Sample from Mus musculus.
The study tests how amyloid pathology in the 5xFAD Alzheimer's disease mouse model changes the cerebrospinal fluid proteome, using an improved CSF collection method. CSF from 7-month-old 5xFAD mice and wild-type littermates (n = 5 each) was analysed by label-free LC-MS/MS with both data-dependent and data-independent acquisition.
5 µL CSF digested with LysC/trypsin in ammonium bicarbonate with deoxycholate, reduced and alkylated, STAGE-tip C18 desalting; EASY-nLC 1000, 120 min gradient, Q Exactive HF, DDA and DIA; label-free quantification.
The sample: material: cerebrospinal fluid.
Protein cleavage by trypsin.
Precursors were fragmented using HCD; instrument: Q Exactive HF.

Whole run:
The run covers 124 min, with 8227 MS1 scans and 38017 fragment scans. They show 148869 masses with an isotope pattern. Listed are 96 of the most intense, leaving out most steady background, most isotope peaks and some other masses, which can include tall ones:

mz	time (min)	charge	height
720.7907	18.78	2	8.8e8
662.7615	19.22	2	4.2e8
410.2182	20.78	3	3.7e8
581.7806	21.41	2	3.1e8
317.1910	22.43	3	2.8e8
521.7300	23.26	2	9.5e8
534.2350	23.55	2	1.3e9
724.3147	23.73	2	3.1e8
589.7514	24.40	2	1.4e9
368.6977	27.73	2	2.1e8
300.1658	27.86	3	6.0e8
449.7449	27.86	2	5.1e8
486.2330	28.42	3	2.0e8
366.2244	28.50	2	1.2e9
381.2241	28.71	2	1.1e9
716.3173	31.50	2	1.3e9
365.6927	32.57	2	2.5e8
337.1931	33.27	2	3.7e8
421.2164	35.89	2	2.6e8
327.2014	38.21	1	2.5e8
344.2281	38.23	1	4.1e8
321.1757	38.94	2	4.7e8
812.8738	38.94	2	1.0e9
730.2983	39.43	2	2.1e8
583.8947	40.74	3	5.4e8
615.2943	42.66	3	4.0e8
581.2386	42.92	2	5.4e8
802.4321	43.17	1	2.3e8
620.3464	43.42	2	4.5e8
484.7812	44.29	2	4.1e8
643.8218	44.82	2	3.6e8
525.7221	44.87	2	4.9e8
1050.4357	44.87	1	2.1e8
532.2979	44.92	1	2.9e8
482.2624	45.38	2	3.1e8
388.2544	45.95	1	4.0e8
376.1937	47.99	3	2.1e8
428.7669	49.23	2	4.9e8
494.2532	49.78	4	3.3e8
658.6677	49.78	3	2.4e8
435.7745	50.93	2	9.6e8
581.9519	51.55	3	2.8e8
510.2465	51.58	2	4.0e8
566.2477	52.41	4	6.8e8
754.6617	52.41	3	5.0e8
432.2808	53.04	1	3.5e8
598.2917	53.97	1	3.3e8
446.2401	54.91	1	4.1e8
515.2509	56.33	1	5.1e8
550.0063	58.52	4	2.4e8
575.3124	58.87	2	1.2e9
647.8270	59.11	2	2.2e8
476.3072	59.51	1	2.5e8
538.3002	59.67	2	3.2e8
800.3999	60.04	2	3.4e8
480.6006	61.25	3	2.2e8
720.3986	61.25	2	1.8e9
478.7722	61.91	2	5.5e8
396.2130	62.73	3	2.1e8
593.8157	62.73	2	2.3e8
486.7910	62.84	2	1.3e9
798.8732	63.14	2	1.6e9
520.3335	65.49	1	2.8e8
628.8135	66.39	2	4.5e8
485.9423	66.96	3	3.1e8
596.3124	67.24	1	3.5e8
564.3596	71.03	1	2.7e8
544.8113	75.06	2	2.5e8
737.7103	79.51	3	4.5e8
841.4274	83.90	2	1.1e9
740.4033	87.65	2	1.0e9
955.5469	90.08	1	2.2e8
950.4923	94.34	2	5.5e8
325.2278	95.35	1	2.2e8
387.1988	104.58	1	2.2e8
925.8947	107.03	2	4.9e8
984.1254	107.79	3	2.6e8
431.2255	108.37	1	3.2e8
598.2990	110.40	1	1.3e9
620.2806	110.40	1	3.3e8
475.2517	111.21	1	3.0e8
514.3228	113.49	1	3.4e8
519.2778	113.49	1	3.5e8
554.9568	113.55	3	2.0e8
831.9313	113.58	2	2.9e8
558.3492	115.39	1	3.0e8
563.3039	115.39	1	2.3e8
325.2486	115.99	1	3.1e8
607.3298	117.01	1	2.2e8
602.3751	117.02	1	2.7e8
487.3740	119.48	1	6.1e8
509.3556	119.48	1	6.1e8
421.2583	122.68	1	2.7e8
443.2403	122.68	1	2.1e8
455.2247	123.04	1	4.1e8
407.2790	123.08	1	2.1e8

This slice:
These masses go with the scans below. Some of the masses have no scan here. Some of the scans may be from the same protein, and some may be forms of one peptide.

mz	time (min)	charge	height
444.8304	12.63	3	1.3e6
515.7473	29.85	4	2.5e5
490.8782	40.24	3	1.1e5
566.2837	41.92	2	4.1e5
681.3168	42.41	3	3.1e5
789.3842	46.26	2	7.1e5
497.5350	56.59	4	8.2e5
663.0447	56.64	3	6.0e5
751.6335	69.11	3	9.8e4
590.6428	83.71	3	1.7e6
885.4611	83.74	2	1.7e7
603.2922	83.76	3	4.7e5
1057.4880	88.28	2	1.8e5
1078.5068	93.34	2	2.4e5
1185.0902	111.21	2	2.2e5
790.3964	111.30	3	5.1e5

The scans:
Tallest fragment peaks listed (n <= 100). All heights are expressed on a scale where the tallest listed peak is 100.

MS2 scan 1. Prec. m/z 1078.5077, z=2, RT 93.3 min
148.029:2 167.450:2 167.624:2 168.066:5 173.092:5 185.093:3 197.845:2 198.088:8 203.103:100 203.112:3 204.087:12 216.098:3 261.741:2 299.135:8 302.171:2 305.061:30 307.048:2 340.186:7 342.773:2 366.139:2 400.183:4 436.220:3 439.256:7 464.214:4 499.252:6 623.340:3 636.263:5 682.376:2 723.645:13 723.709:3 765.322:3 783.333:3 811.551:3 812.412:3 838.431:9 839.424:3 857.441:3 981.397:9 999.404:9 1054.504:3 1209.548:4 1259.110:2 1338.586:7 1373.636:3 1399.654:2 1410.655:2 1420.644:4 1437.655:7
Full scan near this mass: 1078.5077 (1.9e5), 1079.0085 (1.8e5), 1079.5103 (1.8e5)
Sequences that fit:
1. TAAGYGDFSEPLEVTTNTVPS	very high, 99%
Protein: Ephrin type-A receptor 4 (Epha4, Q03137)
Peak assignments:
173.092  b2
185.093  y2-H2O
198.088  internal-TN-H2O
203.103  y2
216.098  internal-TN
302.171  y3
340.186  internal-EPL
436.220  a5
439.256  internal-PLEV
464.214  b5
499.252  y5-H2O
636.263  b7
765.322  b8-H2O
783.333  b8
981.397  b10-H2O
999.404  b10
1209.548  b12
1338.586  b13
1437.655  b14

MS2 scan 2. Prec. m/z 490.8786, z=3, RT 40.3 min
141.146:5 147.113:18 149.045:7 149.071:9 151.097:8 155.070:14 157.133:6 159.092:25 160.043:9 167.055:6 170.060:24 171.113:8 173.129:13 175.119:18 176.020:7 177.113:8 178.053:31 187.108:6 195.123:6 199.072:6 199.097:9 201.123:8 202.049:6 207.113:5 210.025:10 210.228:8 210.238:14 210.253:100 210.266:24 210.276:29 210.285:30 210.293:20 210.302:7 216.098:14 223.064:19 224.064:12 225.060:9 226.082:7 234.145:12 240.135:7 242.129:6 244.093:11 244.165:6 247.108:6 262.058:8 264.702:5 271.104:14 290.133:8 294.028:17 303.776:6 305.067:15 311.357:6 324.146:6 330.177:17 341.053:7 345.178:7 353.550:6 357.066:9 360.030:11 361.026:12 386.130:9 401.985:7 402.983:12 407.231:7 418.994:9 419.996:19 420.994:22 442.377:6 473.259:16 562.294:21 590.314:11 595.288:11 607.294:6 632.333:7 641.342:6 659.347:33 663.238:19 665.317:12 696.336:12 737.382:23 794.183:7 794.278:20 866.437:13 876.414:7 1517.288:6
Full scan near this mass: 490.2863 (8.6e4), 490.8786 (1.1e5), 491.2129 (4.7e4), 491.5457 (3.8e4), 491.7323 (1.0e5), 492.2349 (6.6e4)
Sequences that fit: no peptide assigned

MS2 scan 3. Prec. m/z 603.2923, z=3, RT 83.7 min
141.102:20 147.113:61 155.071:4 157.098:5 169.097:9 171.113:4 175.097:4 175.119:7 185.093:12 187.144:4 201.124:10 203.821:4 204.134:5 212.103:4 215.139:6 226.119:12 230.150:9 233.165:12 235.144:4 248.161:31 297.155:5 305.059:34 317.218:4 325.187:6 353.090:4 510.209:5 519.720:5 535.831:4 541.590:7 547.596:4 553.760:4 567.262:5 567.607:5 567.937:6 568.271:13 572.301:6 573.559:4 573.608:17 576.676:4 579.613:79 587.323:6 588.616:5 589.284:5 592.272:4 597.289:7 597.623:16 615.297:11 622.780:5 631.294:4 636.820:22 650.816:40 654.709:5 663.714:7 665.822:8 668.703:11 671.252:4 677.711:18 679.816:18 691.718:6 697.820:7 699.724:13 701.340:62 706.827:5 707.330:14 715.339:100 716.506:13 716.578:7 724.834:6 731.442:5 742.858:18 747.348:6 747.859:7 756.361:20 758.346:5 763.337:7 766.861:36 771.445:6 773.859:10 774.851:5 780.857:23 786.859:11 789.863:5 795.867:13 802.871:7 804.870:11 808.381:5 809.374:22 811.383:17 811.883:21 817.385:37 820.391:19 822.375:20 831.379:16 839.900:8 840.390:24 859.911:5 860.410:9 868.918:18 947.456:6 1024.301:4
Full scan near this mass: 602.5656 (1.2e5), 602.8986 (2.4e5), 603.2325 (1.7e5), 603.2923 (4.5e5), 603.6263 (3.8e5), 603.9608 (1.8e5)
Sequences that fit: no peptide assigned

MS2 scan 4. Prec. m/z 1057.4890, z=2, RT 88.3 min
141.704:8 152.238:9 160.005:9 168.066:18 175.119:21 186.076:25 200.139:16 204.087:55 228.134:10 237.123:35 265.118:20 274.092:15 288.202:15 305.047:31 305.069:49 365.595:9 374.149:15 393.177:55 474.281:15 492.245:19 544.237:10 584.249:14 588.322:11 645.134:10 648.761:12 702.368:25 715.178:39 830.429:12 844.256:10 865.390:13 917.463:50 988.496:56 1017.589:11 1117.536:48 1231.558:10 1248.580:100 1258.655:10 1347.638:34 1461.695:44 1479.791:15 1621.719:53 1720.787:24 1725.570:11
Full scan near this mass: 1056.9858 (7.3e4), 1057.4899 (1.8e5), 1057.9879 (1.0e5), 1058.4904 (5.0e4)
Sequences that fit:
1. TYQVC(+57.02)NVMEASQNNWLR selected as M+1	very high, 99%
Protein: Ephrin type-A receptor 4 (Epha4, Q03137)
Peak assignments:
175.119  y1
200.139  internal-QV-CO
228.134  internal-QV
237.123  a2
265.118  b2
288.202  y2
374.149  internal-VC(+57.02)N
393.177  b3
474.281  y3
492.245  b4
588.322  y4
702.368  y5
830.429  y6
865.390  b7
917.463  y7
988.496  y8
1117.536  y9
1231.558  y10-NH3
1248.580  y10
1347.638  y11
1461.695  y12
1621.719  y13
1720.787  y14

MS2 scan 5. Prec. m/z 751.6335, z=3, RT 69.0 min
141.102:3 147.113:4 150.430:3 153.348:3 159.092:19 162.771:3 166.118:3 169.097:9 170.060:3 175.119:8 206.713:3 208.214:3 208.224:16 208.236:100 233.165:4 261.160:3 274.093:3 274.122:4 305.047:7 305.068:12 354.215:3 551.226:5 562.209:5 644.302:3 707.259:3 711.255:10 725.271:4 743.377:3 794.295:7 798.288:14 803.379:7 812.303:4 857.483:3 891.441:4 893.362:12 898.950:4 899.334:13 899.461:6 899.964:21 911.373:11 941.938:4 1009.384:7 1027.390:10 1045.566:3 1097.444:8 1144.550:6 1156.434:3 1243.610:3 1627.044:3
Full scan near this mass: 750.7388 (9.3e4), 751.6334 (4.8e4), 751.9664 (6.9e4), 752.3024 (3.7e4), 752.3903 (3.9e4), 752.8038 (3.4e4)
Sequences that fit:
1. C(+39.99)PPHSYSVWEGATSC(+57.02)TC(+57.02)DR	moderate, 70%
2. something unlisted	very low, 30%
Protein: Ephrin type-A receptor 4 (Epha4, Q03137), if the peptide is right
Peak assignments:
159.092  imm(W)
175.119  y1
551.226  y4
562.209  b5
707.259  b6-H2O
711.255  y5
725.271  b6
794.295  b7-H2O
798.288  y6
812.303  b7
893.362  b8-H2O
899.334  y7
911.373  b8
1009.384  y9-H2O
1027.390  y9
1097.444  b9
1156.434  y10

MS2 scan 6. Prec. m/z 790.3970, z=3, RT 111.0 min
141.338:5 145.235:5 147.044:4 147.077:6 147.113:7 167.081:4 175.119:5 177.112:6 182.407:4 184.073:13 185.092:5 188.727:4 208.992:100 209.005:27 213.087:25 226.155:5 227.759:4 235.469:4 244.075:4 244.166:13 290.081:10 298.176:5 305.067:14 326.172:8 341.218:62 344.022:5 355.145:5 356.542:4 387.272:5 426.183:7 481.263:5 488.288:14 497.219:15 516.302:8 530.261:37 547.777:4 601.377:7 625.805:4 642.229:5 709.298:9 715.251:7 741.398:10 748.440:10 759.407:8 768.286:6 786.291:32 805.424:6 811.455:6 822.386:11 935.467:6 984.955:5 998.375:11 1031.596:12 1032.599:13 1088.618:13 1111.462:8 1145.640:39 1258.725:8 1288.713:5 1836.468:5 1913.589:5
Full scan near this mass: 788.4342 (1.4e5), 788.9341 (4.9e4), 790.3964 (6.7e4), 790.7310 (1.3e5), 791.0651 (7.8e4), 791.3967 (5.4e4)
Sequences that fit:
1. EC(+57.02)PPC(+57.02)AAPDLLGGPSVFIFPPK	very high, 99%
Protein: Ig-like domain-containing protein (Q9D8L4)
Peak assignments:
147.113  y1
226.155  y2-H2O
244.166  y2
290.081  b2
326.172  internal-PDL
341.218  y3
355.145  internal-C(+57.02)PP
426.183  internal-PPC(+57.02)A
488.288  y4
497.219  internal-PPC(+57.02)AA
516.302  y9^2+
601.377  y5
715.251  b6
748.440  y6
768.286  b7-H2O
786.291  b7
998.375  b9
1031.596  y9
1032.599  y9 isotope
1088.618  y10
1111.462  b10
1145.640  y11
1258.725  y12

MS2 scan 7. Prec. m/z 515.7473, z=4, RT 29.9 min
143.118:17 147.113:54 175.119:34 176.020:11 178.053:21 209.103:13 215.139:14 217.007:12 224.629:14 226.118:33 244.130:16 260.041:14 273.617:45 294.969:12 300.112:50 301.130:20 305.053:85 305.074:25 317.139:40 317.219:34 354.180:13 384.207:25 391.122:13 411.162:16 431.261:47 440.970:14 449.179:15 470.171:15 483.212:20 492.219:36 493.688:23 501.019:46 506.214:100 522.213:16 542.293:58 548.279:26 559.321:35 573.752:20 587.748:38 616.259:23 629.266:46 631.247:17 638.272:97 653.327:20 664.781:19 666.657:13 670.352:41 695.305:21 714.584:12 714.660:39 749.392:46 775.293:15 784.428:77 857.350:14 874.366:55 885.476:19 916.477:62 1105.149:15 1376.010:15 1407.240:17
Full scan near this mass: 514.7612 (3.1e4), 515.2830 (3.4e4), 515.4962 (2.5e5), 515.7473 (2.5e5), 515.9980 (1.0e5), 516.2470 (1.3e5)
Sequences that fit:
1. C(+57.02)RPC(+57.02)GSGVHYTPQQNGLK selected as M+1	very high, 99%
Protein: Ephrin type-A receptor 4 (Epha4, Q03137)
Peak assignments:
147.113  y1
226.118  internal-PQ
244.130  internal-SGV
300.112  b2-NH3
301.130  internal-HY
317.139  b2
317.219  y3
354.180  internal-PQQ
384.207  y7-NH3^2+
431.261  y4
506.214  b9^2+
542.293  y5-NH3
559.321  y5
587.748  b10^2+
629.266  b11-H2O^2+
631.247  b5
638.272  b11^2+
670.352  y6-NH3
775.293  b7
784.428  y7
874.366  b8
885.476  y8

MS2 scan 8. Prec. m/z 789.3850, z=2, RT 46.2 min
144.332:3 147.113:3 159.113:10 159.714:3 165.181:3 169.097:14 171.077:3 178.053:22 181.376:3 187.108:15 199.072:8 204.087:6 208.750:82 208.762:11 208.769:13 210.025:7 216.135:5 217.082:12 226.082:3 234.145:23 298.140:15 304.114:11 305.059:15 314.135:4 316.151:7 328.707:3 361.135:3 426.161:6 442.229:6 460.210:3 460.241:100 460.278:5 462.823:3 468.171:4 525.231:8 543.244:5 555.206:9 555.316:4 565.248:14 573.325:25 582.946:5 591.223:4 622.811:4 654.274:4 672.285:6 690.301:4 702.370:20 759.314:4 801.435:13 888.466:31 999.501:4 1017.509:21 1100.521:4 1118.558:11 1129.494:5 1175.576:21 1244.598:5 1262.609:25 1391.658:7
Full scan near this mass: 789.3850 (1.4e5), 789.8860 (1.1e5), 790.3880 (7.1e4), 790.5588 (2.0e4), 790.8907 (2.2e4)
Sequences that fit:
1. VSESGTESVELPESK	very high, 99%
Protein: CD83 antigen (Cd83, O88324)
Peak assignments:
147.113  y1
159.113  a2
169.097  b2-H2O
187.108  b2
199.072  internal-SE-H2O
216.135  y2-H2O
217.082  internal-SE
234.145  y2
298.140  b3-H2O
304.114  internal-SES
314.135  internal-PES
316.151  b3
361.135  internal-SESG
442.229  y4-H2O
460.210  b5
460.241  y4
543.244  b6-H2O
555.316  y5-H2O
573.325  y5
622.811  y12-H2O^2+
672.285  b7-H2O
690.301  b7
702.370  y6
759.314  b8-H2O
801.435  y7
888.466  y8
999.501  y9-H2O
1017.509  y9
1100.521  b11-H2O
1118.558  y10
1175.576  y11
1244.598  y12-H2O
1262.609  y12
1391.658  y13

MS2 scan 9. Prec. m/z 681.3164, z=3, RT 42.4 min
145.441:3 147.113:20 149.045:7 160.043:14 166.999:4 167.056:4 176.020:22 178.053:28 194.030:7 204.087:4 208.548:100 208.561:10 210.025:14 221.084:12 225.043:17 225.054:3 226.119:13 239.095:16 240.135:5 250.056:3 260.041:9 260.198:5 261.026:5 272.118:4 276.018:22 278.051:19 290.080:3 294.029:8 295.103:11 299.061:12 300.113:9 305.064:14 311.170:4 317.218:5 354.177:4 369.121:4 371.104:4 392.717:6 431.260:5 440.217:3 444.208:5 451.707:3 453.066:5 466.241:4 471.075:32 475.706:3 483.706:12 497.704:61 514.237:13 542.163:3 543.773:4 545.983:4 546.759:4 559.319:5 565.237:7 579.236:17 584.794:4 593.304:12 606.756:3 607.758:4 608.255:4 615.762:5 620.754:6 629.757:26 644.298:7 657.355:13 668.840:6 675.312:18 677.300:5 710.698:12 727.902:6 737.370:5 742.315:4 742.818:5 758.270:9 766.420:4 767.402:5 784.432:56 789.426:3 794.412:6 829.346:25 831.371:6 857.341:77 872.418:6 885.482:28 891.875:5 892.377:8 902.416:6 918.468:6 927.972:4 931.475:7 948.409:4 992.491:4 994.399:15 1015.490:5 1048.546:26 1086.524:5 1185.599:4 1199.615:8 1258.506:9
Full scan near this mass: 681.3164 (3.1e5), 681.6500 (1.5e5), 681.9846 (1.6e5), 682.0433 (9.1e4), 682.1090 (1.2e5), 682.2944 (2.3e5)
Sequences that fit:
1. C(+39.99)RPC(+57.02)GSGVHYTPQQNGLK	moderate, 75%
2. something unlisted	very low, 25%
Protein: Ephrin type-A receptor 4 (Epha4, Q03137), if the peptide is right
Peak assignments:
147.113  y1
260.198  y2
272.118  a2
300.113  b2
317.218  y3
354.177  internal-PQQ
392.717  y7^2+
431.260  y4
497.704  b9^2+
559.319  y5
579.236  b10^2+
584.794  y10-NH3^2+
593.304  y10^2+
620.754  b11-H2O^2+
629.757  b11^2+
675.312  parent-H2O^3+
742.315  b13^2+
742.818  b13^2+ isotope
758.270  b7
767.402  y7-NH3
784.432  y7
829.346  a8
857.341  b8
885.482  y8
891.875  b16^2+
892.377  b16^2+ isotope
948.409  b17^2+
994.399  b9
1048.546  y9
1185.599  y10
1258.506  b11

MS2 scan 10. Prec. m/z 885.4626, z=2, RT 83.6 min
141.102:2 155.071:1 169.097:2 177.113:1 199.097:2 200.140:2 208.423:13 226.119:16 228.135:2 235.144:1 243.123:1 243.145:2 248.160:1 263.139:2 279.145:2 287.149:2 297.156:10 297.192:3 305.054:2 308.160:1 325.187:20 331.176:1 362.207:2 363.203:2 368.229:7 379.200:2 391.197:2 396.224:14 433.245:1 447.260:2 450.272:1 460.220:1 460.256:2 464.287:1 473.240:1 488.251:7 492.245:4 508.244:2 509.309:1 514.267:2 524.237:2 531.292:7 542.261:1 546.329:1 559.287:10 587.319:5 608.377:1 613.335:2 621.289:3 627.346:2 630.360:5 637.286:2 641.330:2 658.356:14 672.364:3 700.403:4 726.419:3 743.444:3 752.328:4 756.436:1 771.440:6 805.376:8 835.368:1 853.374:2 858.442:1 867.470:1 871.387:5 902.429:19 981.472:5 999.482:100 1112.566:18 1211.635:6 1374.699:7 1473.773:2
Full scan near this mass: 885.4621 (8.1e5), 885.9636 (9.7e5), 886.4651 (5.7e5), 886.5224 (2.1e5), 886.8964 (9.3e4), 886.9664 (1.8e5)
Sequences that fit:
1. APQVYVLPPPAEEMTK	very high, 99%
Protein: Ig-like domain-containing protein (Q9D8L4)
Peak assignments:
141.102  a2
169.097  b2
200.140  internal-QV-CO
226.119  internal-PQ
228.135  internal-QV
235.144  internal-VY-CO
248.160  y2
263.139  internal-VY
279.145  b3-H2O
297.156  b3
325.187  internal-PQV
362.207  internal-VYV
363.203  internal-PPPA
368.229  a4
379.200  y3
391.197  internal-QVY
396.224  b4
488.251  internal-PQVY
492.245  internal-PPPAE
508.244  y4
524.237  internal-PPAEE
531.292  a5
542.261  b5-NH3
559.287  b5
587.319  internal-PQVYV
621.289  internal-PPPAEE
630.360  a6
637.286  y5
641.330  b6-NH3
658.356  b6
700.403  internal-PQVYVL
743.444  a7
771.440  b7
805.376  y7
902.429  y8
981.472  y9-H2O
999.482  y9
1112.566  y10
1211.635  y11
1374.699  y12
1473.773  y13

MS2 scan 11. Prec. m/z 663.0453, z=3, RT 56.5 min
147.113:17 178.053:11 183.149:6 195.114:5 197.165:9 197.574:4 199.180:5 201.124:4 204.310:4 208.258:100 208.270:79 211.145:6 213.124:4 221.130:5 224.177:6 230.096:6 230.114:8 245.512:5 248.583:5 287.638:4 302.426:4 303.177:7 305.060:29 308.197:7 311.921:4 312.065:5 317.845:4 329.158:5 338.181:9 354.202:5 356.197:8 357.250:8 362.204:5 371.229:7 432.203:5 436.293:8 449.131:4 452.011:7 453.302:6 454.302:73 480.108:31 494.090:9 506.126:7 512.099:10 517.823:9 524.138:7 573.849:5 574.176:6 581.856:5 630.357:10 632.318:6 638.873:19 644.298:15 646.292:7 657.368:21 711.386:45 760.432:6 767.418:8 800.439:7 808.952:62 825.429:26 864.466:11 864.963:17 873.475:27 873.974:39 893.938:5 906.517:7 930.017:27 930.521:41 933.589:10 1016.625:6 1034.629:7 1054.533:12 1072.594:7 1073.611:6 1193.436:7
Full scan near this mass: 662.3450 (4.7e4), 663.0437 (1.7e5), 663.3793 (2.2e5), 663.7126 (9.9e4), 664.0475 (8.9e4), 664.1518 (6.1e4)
Sequences that fit:
1. KIEPRVPITQNPC(+57.02)PPLK	very high, 99%
Protein: Ig-like domain-containing protein (Q9D8L4)
Peak assignments:
147.113  y1
183.149  internal-PI-CO
195.114  internal-PP
211.145  internal-PI
224.177  b2-H2O
230.114  internal-TQ
308.197  internal-PPL
354.202  b3-NH3
356.197  y6^2+
357.250  y3
371.229  b3
436.293  y4-H2O
454.302  y4
517.823  b9^2+
581.856  b10^2+
630.357  b11-NH3^2+
638.873  b11^2+
657.368  parent-NH3^3+
711.386  y6
760.432  y13^2+
767.418  b13^2+
800.439  y14-NH3^2+
808.952  y14^2+
825.429  y7
864.466  b15^2+
864.963  y15-NH3^2+
873.475  y15^2+
873.974  y15^2+ isotope
930.017  y16^2+
930.521  y16^2+ isotope
933.589  b8
1016.625  b9-H2O
1034.629  b9
1054.533  y9

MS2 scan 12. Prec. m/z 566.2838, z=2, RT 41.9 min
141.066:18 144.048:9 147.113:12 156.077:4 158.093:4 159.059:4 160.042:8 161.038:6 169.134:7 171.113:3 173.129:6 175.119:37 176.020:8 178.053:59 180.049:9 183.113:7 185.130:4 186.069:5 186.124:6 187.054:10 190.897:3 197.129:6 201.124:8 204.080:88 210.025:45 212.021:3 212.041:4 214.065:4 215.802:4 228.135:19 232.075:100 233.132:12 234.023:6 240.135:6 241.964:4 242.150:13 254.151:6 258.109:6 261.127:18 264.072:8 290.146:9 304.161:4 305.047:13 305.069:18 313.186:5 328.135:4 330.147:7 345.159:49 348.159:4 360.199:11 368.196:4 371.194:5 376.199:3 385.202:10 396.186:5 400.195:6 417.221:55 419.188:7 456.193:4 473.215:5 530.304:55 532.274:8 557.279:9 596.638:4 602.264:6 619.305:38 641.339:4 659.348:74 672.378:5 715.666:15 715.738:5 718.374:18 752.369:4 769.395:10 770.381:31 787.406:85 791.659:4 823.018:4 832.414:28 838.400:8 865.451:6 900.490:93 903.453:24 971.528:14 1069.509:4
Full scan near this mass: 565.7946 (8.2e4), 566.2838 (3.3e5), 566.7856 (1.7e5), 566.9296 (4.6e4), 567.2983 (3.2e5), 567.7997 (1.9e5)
Sequences that fit:
1. C(+57.02)ALQELGGQR	very high, 99%
Protein: CD83 antigen (Cd83, O88324)
Peak assignments:
158.093  y1-NH3
171.113  internal-LG
175.119  y1
185.130  internal-AL
204.080  a2
214.065  b2-H2O
228.135  internal-LGG
232.075  b2
242.150  internal-LQ
258.109  internal-QE
313.186  internal-ALQ
345.159  b3
360.199  y3
371.194  internal-LQE
385.202  y7-H2O^2+
400.195  y4-NH3
417.221  y4
456.193  b4-NH3
473.215  b4
530.304  y5
557.279  parent-H2O^2+
602.264  b5
641.339  y6-H2O
659.348  y6
769.395  y7-H2O
770.381  y7-NH3
787.406  y7
900.490  y8
971.528  y9

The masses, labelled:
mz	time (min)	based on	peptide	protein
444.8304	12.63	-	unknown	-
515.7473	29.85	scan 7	C(+57.02)RPC(+57.02)GSGVHYTPQQNGLK selected as M+1	Epha4
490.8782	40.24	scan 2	unknown	-
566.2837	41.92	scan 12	C(+57.02)ALQELGGQR	Cd83
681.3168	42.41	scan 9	C(+39.99)RPC(+57.02)GSGVHYTPQQNGLK (uncertain)	Epha4, if the peptide is right
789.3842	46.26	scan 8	VSESGTESVELPESK	Cd83
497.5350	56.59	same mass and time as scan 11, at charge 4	KIEPRVPITQNPC(+57.02)PPLK	Ig-like domain-containing protein (Q9D8L4)
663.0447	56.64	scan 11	KIEPRVPITQNPC(+57.02)PPLK	Ig-like domain-containing protein (Q9D8L4)
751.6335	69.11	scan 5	C(+39.99)PPHSYSVWEGATSC(+57.02)TC(+57.02)DR (uncertain)	Epha4, if the peptide is right
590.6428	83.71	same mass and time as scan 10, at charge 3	APQVYVLPPPAEEMTK	Ig-like domain-containing protein (Q9D8L4)
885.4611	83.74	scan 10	APQVYVLPPPAEEMTK	Ig-like domain-containing protein (Q9D8L4)
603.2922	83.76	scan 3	unknown	-
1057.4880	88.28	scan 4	TYQVC(+57.02)NVMEASQNNWLR selected as M+1	Epha4
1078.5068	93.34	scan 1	TAAGYGDFSEPLEVTTNTVPS	Epha4
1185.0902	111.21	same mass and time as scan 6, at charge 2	EC(+57.02)PPC(+57.02)AAPDLLGGPSVFIFPPK	Ig-like domain-containing protein (Q9D8L4)
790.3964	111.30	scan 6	EC(+57.02)PPC(+57.02)AAPDLLGGPSVFIFPPK	Ig-like domain-containing protein (Q9D8L4)

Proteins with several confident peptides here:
- Scans 1, 4 and 7: 3 peptides of Ephrin type-A receptor 4 (Epha4, Q03137). These scans cover residues 69-85, 377-394 and 517-537 of its 986 residues. Scans 5 and 9 may belong here too.
- Scans 6, 10 and 11: 3 peptides of Ig-like domain-containing protein (Q9D8L4). These scans cover residues 234-272 and 371-386 of its 473 residues.
- Scans 8 and 12: 2 peptides of CD83 antigen (Cd83, O88324). These scans cover residues 54-68 and 98-107 of its 196 residues.